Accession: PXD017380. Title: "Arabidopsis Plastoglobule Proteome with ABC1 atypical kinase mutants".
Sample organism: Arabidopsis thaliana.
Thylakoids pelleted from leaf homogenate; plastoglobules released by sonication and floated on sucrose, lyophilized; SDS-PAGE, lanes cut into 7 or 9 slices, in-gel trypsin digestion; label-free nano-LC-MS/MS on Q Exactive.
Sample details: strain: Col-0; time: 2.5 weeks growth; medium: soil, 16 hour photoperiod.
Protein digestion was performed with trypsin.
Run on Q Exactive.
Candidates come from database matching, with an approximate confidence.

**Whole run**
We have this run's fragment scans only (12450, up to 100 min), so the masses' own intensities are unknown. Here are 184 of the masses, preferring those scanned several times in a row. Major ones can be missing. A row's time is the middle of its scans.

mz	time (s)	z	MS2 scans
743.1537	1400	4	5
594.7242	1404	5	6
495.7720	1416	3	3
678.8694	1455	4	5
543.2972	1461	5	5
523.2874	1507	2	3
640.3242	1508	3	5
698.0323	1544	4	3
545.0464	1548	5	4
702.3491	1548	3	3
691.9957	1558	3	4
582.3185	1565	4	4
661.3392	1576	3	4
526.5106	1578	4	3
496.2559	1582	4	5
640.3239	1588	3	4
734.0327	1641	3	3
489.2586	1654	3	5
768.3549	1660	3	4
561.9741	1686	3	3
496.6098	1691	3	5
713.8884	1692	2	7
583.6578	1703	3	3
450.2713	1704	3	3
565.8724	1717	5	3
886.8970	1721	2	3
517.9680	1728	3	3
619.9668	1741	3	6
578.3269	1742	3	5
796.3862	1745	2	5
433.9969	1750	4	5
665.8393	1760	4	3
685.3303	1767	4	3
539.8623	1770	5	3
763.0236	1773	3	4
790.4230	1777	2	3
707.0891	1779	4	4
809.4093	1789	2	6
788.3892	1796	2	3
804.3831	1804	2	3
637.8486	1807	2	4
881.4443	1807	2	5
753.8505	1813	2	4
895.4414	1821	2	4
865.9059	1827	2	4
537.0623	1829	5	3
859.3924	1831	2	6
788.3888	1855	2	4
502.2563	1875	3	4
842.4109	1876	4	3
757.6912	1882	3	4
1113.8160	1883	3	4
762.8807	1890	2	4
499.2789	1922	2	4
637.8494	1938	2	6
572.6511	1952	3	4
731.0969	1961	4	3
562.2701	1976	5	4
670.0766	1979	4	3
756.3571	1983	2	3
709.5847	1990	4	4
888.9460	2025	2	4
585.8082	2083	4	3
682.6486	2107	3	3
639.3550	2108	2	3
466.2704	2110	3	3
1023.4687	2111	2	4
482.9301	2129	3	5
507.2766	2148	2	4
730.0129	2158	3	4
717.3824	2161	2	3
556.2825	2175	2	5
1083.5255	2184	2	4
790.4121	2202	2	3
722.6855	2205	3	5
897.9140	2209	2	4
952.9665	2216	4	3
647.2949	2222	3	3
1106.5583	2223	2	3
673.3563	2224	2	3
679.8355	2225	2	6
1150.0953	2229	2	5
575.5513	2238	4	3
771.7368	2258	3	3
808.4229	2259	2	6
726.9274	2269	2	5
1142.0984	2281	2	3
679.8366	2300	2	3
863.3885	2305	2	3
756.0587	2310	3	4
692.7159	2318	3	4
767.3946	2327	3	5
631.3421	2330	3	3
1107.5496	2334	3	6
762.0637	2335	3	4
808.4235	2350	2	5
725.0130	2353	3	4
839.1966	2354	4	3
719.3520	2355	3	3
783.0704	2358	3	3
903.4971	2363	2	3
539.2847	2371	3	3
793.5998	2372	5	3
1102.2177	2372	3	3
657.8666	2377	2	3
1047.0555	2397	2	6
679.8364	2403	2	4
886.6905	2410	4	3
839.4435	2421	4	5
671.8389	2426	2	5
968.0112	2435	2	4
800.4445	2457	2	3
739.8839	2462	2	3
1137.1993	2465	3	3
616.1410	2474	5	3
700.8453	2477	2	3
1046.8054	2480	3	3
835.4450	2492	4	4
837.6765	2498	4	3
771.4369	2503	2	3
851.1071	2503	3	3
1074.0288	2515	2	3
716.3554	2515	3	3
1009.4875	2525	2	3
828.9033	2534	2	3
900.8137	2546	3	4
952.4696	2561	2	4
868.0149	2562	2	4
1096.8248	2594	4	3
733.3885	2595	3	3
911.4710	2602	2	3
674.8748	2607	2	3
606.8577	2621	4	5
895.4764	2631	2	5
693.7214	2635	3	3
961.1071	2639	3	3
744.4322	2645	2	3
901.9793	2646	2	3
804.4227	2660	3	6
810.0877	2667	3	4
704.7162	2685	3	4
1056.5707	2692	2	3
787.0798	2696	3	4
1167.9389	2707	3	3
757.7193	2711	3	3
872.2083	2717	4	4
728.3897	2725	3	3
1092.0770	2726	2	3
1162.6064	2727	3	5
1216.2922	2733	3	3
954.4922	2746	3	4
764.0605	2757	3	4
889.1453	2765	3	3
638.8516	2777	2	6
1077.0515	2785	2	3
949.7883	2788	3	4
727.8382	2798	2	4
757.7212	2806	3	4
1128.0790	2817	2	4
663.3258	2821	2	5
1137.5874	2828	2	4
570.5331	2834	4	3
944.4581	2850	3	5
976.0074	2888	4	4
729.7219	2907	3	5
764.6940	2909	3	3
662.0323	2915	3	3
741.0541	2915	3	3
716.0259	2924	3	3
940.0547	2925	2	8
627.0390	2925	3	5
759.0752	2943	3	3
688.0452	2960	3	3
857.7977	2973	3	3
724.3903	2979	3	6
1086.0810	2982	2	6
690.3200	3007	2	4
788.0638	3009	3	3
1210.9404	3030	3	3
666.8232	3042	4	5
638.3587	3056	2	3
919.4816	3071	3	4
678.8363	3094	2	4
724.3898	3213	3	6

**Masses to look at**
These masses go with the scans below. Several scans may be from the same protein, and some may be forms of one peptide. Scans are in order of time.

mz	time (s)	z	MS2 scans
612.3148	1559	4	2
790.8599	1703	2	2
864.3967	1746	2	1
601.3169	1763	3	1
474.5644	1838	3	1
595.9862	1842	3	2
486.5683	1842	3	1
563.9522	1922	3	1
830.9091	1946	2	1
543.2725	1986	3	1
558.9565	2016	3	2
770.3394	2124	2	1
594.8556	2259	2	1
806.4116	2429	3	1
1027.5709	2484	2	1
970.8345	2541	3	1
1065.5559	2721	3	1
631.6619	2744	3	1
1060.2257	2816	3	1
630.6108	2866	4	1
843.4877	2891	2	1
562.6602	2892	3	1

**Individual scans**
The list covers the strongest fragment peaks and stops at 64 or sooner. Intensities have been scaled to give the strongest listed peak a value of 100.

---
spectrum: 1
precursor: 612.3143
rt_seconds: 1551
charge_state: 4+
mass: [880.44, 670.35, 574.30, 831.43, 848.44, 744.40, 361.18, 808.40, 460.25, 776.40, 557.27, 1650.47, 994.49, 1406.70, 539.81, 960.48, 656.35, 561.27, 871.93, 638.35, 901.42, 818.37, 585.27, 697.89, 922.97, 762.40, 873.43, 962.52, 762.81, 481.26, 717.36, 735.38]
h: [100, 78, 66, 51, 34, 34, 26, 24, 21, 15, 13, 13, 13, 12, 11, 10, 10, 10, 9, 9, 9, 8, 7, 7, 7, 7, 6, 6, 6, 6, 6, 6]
Best match: KRPISRPENM(+15.99)NFESGINVADR
Est. probability: 0.90
Close rivals: -
Source protein: Histone-lysine N-methyltransferase, H3 lysine-9 specific SUVH1 (SUVH1, Q9FF80)
Ion assignments: 361.18: y(3), 460.25: y(4), 574.30: y(5), 744.40: y(7), 831.43: y(8), 960.48: y(9), 539.81: b(9)++, 670.35: b(11)++, 808.40: b(13)++, 880.44: b(15)++, 557.27: y(5)-NH3, 735.38: b(12)-NH3++, 871.93: b(15)-NH3++

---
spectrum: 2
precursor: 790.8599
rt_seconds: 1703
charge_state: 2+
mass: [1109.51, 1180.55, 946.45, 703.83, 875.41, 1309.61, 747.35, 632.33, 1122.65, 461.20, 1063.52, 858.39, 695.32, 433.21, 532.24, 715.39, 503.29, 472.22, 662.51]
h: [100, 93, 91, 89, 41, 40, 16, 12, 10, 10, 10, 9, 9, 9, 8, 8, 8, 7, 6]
Best match: SSPEAYAQDEENLK
Est. probability: 0.99
Close rivals: -
Source protein: Probable methyltransferase PMT8 (At1g04430, Q940J9)
Ion assignments: 632.33: y(5), 747.35: y(6), 875.41: y(7), 946.45: y(8), 1109.51: y(9), 1180.55: y(10), 1309.61: y(11), 703.83: y(12)++, 858.39: y(7)-NH3, 695.32: y(12)-NH3++, 461.20: internal PEAY, 532.24: internal PEAYA

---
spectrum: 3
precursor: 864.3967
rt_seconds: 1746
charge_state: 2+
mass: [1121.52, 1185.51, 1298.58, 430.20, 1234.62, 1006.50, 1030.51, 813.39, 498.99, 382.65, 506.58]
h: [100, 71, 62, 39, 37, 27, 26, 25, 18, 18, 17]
Best match: SVDQLDEQM(+15.99)QEVYK
Est. probability: 0.60
Close rivals: -
Source protein: hypothetical protein (AT9943_LOCUS8886, A0A7G2EIF1), if the peptide is right
Ion assignments: 813.39: y(6), 1185.51: y(9), 1298.58: y(10), 430.20: b(4), 1121.52: y(9)-CH4SO

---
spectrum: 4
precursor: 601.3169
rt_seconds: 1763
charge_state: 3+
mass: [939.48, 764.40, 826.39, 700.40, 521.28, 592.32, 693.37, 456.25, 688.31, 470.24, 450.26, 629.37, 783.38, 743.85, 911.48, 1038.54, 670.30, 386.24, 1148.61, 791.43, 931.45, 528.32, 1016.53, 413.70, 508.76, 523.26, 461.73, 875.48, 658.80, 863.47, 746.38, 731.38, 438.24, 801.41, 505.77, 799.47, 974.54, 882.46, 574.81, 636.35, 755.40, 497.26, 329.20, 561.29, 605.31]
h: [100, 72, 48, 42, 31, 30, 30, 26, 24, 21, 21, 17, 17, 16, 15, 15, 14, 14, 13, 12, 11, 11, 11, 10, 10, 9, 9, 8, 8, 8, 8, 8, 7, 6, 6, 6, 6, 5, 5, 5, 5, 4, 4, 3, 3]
Best match: GVM(+15.99)ITHGNLVATAAGVM(+15.99)K
Est. probability: 0.90
Close rivals: -
Source protein: Long chain acyl-CoA synthetase 8 (LACS8, Q9SJD4)
Ion assignments: 521.28: y(5), 592.32: y(6), 693.37: y(7), 764.40: y(8), 863.47: y(9), 826.39: b(8), 413.70: b(8)++, 939.48: b(9), 470.24: b(9)++, 1038.54: b(10), 386.24: y(4)-CH4SO, 629.37: y(7)-CH4SO, 700.40: y(8)-CH4SO, 746.38: y(8)-H2O, 799.47: y(9)-CH4SO, 875.48: b(9)-CH4SO, 461.73: b(9)-NH3++, 911.48: a(9)

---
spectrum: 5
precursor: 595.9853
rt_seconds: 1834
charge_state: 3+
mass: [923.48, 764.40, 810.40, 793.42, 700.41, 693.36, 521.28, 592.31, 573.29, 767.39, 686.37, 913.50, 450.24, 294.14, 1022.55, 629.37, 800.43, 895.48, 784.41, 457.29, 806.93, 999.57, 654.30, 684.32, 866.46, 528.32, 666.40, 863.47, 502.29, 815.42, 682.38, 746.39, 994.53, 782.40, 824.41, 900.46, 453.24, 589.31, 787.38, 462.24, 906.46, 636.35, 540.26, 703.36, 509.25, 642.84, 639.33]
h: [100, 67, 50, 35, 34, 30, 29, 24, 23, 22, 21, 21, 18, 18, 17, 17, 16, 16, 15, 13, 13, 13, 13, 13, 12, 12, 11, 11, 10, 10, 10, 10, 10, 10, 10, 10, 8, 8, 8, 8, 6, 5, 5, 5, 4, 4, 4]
Compared with scan 4, the neutral mass is about 15.99 Da lighter. Shared peaks include scan 4's y(5), y(6), y(7), y(8) and y(9). Moved by the same mass, divided by the ion's charge: that scan's b(8) to 810.40, b(9) to 923.48, b(9)++ to 462.24, b(10) to 1022.55.
Best match: GVMITHGNLVATAAGVM(+15.99)K
Est. probability: 0.99
Close rivals: -
Source protein: Long chain acyl-CoA synthetase 8 (LACS8, Q9SJD4)
Ion assignments: 450.24: y(4), 521.28: y(5), 592.31: y(6), 693.36: y(7), 764.40: y(8), 863.47: y(9), 642.84: y(13)++, 815.42: y(16)++, 639.33: b(6), 810.40: b(8), 923.48: b(9), 462.24: b(9)++, 1022.55: b(10), 528.32: y(6)-CH4SO, 629.37: y(7)-CH4SO, 746.39: y(8)-H2O, 906.46: b(9)-NH3, 453.24: b(9)-H2O++, 589.31: b(12)-NH3++, 782.40: a(8), 895.48: a(9)

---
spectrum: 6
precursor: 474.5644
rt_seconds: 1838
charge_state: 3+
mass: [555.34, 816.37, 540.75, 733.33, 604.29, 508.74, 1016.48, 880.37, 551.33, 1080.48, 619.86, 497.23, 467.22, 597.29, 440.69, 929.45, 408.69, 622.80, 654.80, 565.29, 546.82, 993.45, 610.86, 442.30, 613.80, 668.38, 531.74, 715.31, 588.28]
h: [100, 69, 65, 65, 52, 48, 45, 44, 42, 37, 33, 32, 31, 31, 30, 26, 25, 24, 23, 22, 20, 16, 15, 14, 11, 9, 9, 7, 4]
Best match: LDLSLM(+15.99)EHYER
Est. probability: 0.99
Close rivals: -
Source protein: Probable methyltransferase PMT8 (At1g04430, Q940J9) (or a close relative)
Ion assignments: 467.22: y(3), 604.29: y(4), 733.33: y(5), 880.37: y(6), 440.69: y(6)++, 993.45: y(7), 497.23: y(7)++, 1080.48: y(8), 540.75: y(8)++, 597.29: y(9)++, 654.80: y(10)++, 715.31: y(5)-H2O, 816.37: y(6)-CH4SO, 408.69: y(6)-CH4SO++, 929.45: y(7)-CH4SO, 1016.48: y(8)-CH4SO, 508.74: y(8)-CH4SO++, 531.74: y(8)-H2O++, 565.29: y(9)-CH4SO++, 588.28: y(9)-H2O++, 622.80: y(10)-CH4SO++

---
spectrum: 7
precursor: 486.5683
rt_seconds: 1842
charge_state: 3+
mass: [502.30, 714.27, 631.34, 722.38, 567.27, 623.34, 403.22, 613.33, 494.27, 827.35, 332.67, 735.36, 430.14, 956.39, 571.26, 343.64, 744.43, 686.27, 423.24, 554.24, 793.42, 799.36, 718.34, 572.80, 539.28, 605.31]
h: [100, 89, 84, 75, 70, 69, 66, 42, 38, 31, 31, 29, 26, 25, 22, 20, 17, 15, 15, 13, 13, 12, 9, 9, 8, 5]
Best match: FHPDGC(+57.02)LEVIDR
Est. probability: 0.75
Close rivals: FHPDGC(+57.02)LEIVDR (prob. 0.15)
Another sequence also explains some of the peaks.
Source protein: Long chain acyl-CoA synthetase 8 (LACS8, Q9SJD4), if the peptide is right
Ion assignments for the first candidate: 403.22: y(3), 502.30: y(4), 631.34: y(5), 744.43: y(6), 554.24: b(5), 714.27: b(6), 827.35: b(7), 956.39: b(8), 613.33: y(5)-H2O, 686.27: a(6), 799.36: a(7), 430.14: internal PDGC(+57.02)

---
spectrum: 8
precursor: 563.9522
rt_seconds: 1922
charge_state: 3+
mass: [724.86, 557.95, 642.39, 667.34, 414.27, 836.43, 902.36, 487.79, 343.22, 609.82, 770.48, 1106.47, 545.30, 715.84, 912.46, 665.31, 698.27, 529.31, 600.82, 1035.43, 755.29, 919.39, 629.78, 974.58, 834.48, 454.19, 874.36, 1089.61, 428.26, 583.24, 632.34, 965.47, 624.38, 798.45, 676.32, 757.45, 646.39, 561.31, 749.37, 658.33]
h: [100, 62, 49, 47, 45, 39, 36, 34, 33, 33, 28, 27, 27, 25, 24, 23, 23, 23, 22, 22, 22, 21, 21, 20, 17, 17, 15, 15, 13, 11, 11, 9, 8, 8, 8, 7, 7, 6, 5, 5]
Best match: QIDDEDGFKLDAPVK
Est. probability: 0.99
Close rivals: -
Source protein: Bifunctional aspartokinase/homoserine dehydrogenase 1, chloroplastic (AKHSDH1, Q9SA18)
Ion assignments: 414.27: y(4), 529.31: y(5), 642.39: y(6), 770.48: y(7), 974.58: y(9), 487.79: y(9)++, 1089.61: y(10), 545.30: y(10)++, 609.82: y(11)++, 667.34: y(12)++, 724.86: y(13)++, 624.38: y(6)-H2O, 600.82: y(11)-H2O++, 658.33: y(12)-H2O++, 715.84: y(13)-H2O++, 454.19: b(4)-H2O, 583.24: b(5)-H2O, 698.27: b(6)-H2O, 755.29: b(7)-H2O, 902.36: b(8)-H2O, 629.78: b(11)-H2O++, 665.31: b(12)-H2O++, 557.95: precursor-H2O+++

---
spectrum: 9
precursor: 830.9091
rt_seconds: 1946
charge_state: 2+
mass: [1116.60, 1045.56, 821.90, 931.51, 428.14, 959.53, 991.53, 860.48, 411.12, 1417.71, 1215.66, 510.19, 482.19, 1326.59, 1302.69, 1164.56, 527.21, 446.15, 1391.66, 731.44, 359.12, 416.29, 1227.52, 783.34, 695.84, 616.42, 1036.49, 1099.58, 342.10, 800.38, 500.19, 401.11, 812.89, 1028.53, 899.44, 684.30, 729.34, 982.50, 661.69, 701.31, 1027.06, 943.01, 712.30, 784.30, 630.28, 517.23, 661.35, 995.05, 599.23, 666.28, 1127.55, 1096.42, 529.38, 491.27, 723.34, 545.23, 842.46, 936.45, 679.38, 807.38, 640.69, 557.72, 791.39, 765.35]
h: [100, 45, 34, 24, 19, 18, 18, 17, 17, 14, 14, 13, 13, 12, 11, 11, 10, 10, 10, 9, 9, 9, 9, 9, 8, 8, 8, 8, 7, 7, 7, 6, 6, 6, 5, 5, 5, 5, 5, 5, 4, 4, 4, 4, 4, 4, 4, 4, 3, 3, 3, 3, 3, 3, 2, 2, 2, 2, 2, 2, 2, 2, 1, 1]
Best match: QDDSVANAEDSLVVAK
Est. probability: 0.99
Close rivals: -
Source protein: Probable methyltransferase PMT8 (At1g04430, Q940J9)
Ion assignments: 416.29: y(4), 529.38: y(5), 731.44: y(7), 860.48: y(8), 931.51: y(9), 1045.56: y(10), 1116.60: y(11), 1215.66: y(12), 1302.69: y(13), 1417.71: y(14), 359.12: b(3), 545.23: b(5), 842.46: y(8)-H2O, 1028.53: y(10)-NH3, 1099.58: y(11)-NH3, 527.21: b(5)-H2O, 599.23: b(6)-NH3, 712.30: b(7)-H2O, 783.34: b(8)-H2O, 1227.52: b(12)-H2O, 1326.59: b(13)-H2O, 517.23: a(5), 821.90: precursor-H2O++

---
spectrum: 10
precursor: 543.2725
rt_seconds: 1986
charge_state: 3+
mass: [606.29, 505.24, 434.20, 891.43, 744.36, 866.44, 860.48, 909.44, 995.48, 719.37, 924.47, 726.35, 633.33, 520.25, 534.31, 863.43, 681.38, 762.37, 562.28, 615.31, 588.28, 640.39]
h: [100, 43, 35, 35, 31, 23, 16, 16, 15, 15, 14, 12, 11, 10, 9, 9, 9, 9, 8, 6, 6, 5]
Best match: EFIDKEFITASDGR
Est. probability: 0.90
Close rivals: -
Source protein: Long chain acyl-CoA synthetase 8 (LACS8, Q9SJD4)
Ion assignments: 434.20: y(4), 505.24: y(5), 606.29: y(6), 719.37: y(7), 866.44: y(8), 995.48: y(9), 633.33: b(5), 762.37: b(6), 909.44: b(7), 588.28: y(6)-H2O, 615.31: b(5)-H2O, 744.36: b(6)-H2O, 891.43: b(7)-H2O, 520.25: internal DKEF

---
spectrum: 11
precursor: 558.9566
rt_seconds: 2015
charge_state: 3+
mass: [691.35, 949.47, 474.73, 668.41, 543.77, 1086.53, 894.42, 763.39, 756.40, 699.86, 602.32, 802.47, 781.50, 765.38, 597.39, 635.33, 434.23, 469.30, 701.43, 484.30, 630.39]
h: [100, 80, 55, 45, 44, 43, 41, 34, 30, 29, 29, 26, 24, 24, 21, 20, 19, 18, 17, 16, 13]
Best match: YLQALHWETVASEK
Est. probability: 0.90
Close rivals: -
Source protein: Probable methyltransferase PMT8 (At1g04430, Q940J9)
Ion assignments: 434.23: y(4), 763.39: y(7), 949.47: y(8), 1086.53: y(9), 543.77: y(9)++, 699.86: y(12)++, 756.40: y(13)++, 691.35: b(12)-H2O++
Apparently also in the isolation window: KLSDSAYEIALSHIK [z=3] - 668.41: y(6), 765.38: b(7), 781.50: y(7), 894.42: b(8)

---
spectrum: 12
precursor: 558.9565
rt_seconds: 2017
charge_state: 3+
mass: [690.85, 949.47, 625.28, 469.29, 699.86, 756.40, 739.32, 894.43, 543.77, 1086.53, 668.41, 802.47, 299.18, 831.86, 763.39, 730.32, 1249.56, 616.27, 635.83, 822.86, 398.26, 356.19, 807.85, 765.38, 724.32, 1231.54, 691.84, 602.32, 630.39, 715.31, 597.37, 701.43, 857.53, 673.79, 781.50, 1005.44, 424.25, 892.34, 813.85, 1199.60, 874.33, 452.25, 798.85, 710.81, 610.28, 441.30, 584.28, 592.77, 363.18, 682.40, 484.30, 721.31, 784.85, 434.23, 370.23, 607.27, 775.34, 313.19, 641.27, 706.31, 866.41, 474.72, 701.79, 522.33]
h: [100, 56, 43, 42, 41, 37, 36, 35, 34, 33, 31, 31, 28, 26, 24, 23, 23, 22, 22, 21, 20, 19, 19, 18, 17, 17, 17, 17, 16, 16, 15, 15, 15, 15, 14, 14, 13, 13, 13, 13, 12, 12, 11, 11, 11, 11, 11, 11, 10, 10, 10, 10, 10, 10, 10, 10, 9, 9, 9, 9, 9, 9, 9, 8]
Same precursor as scan 11 and at about the same time. Shared peaks include scan 11's y(4), y(7), y(8), y(9), y(9)++, y(12)++ and y(13)++.
Best match: YLQALHWETVASEK
Est. probability: 0.99
Close rivals: -
Source protein: Probable methyltransferase PMT8 (At1g04430, Q940J9)
Ion assignments: 434.23: y(4), 763.39: y(7), 949.47: y(8), 1086.53: y(9), 543.77: y(9)++, 635.83: y(11)++, 699.86: y(12)++, 756.40: y(13)++, 690.85: y(12)-H2O++, 691.84: b(12)-NH3++, 313.19: internal LQA
Apparently also in the isolation window: KLSDSAYEIALSHIK [z=3] - 597.37: y(5), 602.32: b(6), 668.41: y(6), 765.38: b(7), 781.50: y(7), 894.43: b(8)

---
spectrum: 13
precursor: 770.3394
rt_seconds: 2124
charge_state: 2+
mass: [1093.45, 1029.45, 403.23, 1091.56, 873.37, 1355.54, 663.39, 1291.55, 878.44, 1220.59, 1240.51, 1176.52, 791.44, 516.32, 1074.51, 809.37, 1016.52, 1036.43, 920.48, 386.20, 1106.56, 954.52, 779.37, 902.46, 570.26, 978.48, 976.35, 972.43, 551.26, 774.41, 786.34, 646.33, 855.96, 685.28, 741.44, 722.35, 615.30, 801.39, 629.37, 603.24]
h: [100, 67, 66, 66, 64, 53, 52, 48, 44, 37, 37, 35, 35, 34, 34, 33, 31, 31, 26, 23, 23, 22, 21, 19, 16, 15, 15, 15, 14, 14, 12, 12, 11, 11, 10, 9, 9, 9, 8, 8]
Best match: LADFGYSTDM(+15.99)FEK
Est. probability: 0.99
Close rivals: -
Source protein: Probable methyltransferase PMT8 (At1g04430, Q940J9)
Ion assignments: 570.26: y(4), 685.28: y(5), 786.34: y(6), 873.37: y(7), 1036.43: y(8), 1093.45: y(9), 1240.51: y(10), 1355.54: y(11), 809.37: y(7)-CH4SO, 972.43: y(8)-CH4SO, 1029.45: y(9)-CH4SO, 1176.52: y(10)-CH4SO, 1291.55: y(11)-CH4SO

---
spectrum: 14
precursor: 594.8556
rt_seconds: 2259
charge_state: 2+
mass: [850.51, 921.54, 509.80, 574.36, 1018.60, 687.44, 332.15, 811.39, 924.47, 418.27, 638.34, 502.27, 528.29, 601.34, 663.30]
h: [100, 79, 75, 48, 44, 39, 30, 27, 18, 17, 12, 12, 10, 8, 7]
Best match: GIPAYLGVLGTK
Est. probability: 0.99
Close rivals: -
Source protein: Probable methyltransferase PMT8 (At1g04430, Q940J9) (or a close relative)
Ion assignments: 418.27: y(4), 574.36: y(6), 687.44: y(7), 850.51: y(8), 921.54: y(9), 1018.60: y(10), 509.80: y(10)++, 502.27: b(5)

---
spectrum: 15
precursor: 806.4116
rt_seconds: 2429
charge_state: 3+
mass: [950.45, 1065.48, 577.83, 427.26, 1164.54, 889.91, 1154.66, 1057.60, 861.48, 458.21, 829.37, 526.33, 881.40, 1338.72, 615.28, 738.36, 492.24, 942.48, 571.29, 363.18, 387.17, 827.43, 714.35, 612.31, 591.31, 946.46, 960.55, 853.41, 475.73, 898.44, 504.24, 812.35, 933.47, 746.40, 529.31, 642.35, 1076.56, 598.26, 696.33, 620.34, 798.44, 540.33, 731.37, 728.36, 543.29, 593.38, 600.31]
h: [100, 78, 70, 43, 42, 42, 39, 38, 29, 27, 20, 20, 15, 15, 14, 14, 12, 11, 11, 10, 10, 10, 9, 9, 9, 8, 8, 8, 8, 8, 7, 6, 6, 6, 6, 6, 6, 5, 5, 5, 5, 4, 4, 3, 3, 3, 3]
Best match: DVLVVIPTSSNQVDPDFVESEK
Est. probability: 0.99
Close rivals: -
Source protein: Bifunctional aspartokinase/homoserine dehydrogenase 1, chloroplastic (AKHSDH1, Q9SA18)
Ion assignments: 363.18: y(3), 492.24: y(4), 591.31: y(5), 738.36: y(6), 853.41: y(7), 950.45: y(8), 475.73: y(8)++, 1065.48: y(9), 1164.54: y(10), 889.91: y(16)++, 946.46: y(17)++, 427.26: b(4), 526.33: b(5), 881.40: y(16)-NH3++

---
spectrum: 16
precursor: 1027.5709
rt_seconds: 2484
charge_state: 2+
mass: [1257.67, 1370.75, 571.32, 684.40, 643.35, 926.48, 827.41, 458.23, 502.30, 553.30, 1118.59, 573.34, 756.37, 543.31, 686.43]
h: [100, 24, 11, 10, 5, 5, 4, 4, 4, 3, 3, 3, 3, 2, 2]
Best match: LSQIEIIPNC(+57.02)SILAAVGQK
Est. probability: 0.90
Close rivals: -
Source protein: Bifunctional aspartokinase/homoserine dehydrogenase 1, chloroplastic (AKHSDH1, Q9SA18)
Ion assignments: 502.30: y(5), 573.34: y(6), 686.43: y(7), 1257.67: y(12), 1370.75: y(13), 571.32: b(5), 684.40: b(6), 553.30: b(5)-H2O, 458.23: internal SQIE

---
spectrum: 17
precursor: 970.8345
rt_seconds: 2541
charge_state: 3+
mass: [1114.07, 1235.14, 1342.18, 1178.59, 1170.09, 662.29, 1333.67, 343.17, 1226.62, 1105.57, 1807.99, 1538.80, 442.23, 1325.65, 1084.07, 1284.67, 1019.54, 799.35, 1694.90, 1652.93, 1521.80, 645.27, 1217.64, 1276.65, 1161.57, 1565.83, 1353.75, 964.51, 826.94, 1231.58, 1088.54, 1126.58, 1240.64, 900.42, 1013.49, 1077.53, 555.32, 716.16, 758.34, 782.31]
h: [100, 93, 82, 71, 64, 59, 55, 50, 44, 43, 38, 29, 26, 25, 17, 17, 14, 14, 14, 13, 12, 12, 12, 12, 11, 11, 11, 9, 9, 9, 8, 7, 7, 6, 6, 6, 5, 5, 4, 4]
Best match: none found

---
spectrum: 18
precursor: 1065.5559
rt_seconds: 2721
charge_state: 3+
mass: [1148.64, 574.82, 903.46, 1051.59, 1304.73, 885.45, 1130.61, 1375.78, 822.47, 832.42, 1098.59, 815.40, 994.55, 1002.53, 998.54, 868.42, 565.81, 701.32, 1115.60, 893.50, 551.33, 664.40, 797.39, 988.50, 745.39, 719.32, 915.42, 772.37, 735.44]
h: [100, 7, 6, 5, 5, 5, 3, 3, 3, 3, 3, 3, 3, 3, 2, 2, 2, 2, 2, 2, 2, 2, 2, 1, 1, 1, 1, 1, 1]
Best match: GFATIDNLALVNVEGTGM(+15.99)AGVPGTASAIFSAVK
Est. probability: 0.90
Close rivals: -
Source protein: Bifunctional aspartokinase/homoserine dehydrogenase 1, chloroplastic (AKHSDH1, Q9SA18)
Ion assignments: 551.33: y(5), 664.40: y(6), 735.44: y(7), 822.47: y(8), 893.50: y(9), 994.55: y(10), 1051.59: y(11), 1148.64: y(12), 574.82: y(12)++, 1304.73: y(14), 1375.78: y(15), 832.42: b(8), 903.46: b(9), 1115.60: b(11), 1130.61: y(12)-H2O, 565.81: y(12)-H2O++, 701.32: b(7)-H2O, 815.40: b(8)-NH3, 885.45: b(9)-H2O, 998.54: b(10)-H2O, 1098.59: b(11)-NH3

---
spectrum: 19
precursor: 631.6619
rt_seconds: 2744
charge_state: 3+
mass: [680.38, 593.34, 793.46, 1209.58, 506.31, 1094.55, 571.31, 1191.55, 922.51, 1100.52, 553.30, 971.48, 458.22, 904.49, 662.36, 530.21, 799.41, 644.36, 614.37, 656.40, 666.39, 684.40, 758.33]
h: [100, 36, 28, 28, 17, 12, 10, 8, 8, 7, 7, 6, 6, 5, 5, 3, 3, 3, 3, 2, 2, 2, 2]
Best match: ATAVDLLDGDELSSFLAR
Est. probability: 0.99
Close rivals: -
Source protein: Bifunctional aspartokinase/homoserine dehydrogenase 1, chloroplastic (AKHSDH1, Q9SA18)
Ion assignments: 506.31: y(4), 593.34: y(5), 680.38: y(6), 793.46: y(7), 922.51: y(8), 1094.55: y(10), 1209.58: y(11), 458.22: b(5), 571.31: b(6), 684.40: b(7), 799.41: b(8), 971.48: b(10), 1100.52: b(11), 662.36: y(6)-H2O, 904.49: y(8)-H2O, 1191.55: y(11)-H2O, 553.30: b(6)-H2O, 666.39: b(7)-H2O, 656.40: a(7)

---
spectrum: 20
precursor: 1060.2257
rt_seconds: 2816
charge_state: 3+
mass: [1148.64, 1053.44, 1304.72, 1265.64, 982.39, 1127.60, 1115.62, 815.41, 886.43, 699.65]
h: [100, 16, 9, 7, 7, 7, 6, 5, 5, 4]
Against scan 18, the neutral mass is about 15.99 Da lighter. Shared peaks include that scan's b(11), y(12) and y(14).
Best match: GFATIDNLALVNVEGTGMAGVPGTASAIFSAVK
Est. probability: 0.60
Close rivals: -
Source protein: Bifunctional aspartokinase/homoserine dehydrogenase 1, chloroplastic (AKHSDH1, Q9SA18), if the peptide is right
Ion assignments: 1148.64: y(12), 1304.72: y(14), 1115.62: b(11), 815.41: b(8)-NH3, 886.43: b(9)-NH3

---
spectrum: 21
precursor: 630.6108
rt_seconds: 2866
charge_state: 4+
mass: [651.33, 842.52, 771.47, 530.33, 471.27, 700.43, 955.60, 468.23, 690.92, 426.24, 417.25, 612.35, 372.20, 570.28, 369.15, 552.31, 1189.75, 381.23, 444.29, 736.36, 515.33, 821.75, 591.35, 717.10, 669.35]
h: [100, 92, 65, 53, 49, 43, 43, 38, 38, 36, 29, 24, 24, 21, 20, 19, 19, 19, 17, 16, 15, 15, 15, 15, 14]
Best match: AGATAVVPETLEPSLQLAAAVLAQAK
Est. probability: 0.90
Close rivals: -
Source protein: K(+) efflux antiporter 1, chloroplastic (KEA1, Q9ZTZ7) (or a close relative)
Ion assignments: 417.25: y(4), 530.33: y(5), 700.43: y(7), 771.47: y(8), 842.52: y(9), 955.60: y(10), 690.92: y(14)++, 552.31: b(7)-H2O, 570.28: internal PETLE

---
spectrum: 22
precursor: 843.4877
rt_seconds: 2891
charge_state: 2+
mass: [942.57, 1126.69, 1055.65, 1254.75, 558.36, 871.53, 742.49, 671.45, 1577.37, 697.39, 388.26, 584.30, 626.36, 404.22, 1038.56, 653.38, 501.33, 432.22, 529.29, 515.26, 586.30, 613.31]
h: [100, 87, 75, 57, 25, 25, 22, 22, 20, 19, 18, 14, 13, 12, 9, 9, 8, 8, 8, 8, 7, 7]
Best match: GGIGFQAIAEALGLAAVK
Est. probability: 0.99
Close rivals: -
Source protein: K(+) efflux antiporter 1, chloroplastic (KEA1, Q9ZTZ7)
Ion assignments: 558.36: y(6), 671.45: y(7), 742.49: y(8), 871.53: y(9), 942.57: y(10), 1055.65: y(11), 1126.69: y(12), 1254.75: y(13), 613.31: b(7)-H2O

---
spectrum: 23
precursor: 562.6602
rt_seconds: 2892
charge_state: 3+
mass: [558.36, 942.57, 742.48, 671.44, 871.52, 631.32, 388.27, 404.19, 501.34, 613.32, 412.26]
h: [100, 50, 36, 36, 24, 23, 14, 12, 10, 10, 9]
The same neutral mass as scan 22, in a different charge state and at about the same time. The peaks in common include that scan's y(6), y(7), y(8), y(9) and y(10).
Best match: GGIGFQAIAEALGLAAVK
Est. probability: 0.90
Close rivals: -
Source protein: K(+) efflux antiporter 1, chloroplastic (KEA1, Q9ZTZ7)
Ion assignments: 501.34: y(5), 558.36: y(6), 671.44: y(7), 742.48: y(8), 871.52: y(9), 942.57: y(10), 631.32: b(7), 613.32: b(7)-H2O, 404.19: internal GFQA

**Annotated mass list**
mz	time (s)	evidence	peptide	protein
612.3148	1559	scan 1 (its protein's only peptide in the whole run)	KRPISRPENM(+15.99)NFESGINVADR	SUVH1 (rests on one peptide)
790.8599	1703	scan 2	SSPEAYAQDEENLK	At1g04430
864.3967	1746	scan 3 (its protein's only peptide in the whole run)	SVDQLDEQM(+15.99)QEVYK (uncertain)	hypothetical protein (A0A7G2EIF1), if the peptide is right (rests on one peptide)
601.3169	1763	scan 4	GVM(+15.99)ITHGNLVATAAGVM(+15.99)K	LACS8
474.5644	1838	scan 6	LDLSLM(+15.99)EHYER	At1g04430 (or a close relative)
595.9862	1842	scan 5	GVMITHGNLVATAAGVM(+15.99)K	LACS8
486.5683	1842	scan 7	FHPDGC(+57.02)LEVIDR (uncertain)	LACS8, if the peptide is right
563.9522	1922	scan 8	QIDDEDGFKLDAPVK	AKHSDH1
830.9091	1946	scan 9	QDDSVANAEDSLVVAK	At1g04430
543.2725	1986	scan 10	EFIDKEFITASDGR	LACS8
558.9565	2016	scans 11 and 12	YLQALHWETVASEK	At1g04430
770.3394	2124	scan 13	LADFGYSTDM(+15.99)FEK	At1g04430
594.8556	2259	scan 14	GIPAYLGVLGTK	At1g04430 (or a close relative)
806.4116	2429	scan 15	DVLVVIPTSSNQVDPDFVESEK	AKHSDH1
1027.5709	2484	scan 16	LSQIEIIPNC(+57.02)SILAAVGQK	AKHSDH1
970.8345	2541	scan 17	unlabelled	-
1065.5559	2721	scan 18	GFATIDNLALVNVEGTGM(+15.99)AGVPGTASAIFSAVK	AKHSDH1
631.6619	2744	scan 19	ATAVDLLDGDELSSFLAR	AKHSDH1
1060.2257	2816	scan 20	GFATIDNLALVNVEGTGMAGVPGTASAIFSAVK (uncertain)	AKHSDH1, if the peptide is right
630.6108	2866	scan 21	AGATAVVPETLEPSLQLAAAVLAQAK	KEA1 (or a close relative)
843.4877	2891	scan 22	GGIGFQAIAEALGLAAVK	KEA1
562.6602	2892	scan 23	GGIGFQAIAEALGLAAVK	KEA1

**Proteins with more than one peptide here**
- Scans 2, 6, 9, 11, 12, 13 and 14: 6 peptides of Probable methyltransferase PMT8 (At1g04430, Q940J9). These scans cover residues 67-82, 110-120, 260-271, 316-329, 423-435 and 573-586 of its 623 residues. 2 of the peptides could also come from a close relative.
- Scans 4, 5 and 10: 2 peptides of Long chain acyl-CoA synthetase 8 (LACS8, Q9SJD4). These scans cover residues 104-117 and 291-308 of its 720 residues. Scan 7 may belong here too.
- Scans 8, 15, 16, 18 and 19: 5 peptides of Bifunctional aspartokinase/homoserine dehydrogenase 1, chloroplastic (AKHSDH1, Q9SA18). These scans cover residues 156-173, 232-253, 380-427 and 474-492 of its 911 residues. Scan 20 may belong here too.
- Scans 21, 22 and 23: 2 peptides of K(+) efflux antiporter 1, chloroplastic (KEA1, Q9ZTZ7). These scans cover residues 761-778 and 1105-1130 of its 1193 residues. 1 of the peptides could also come from a close relative.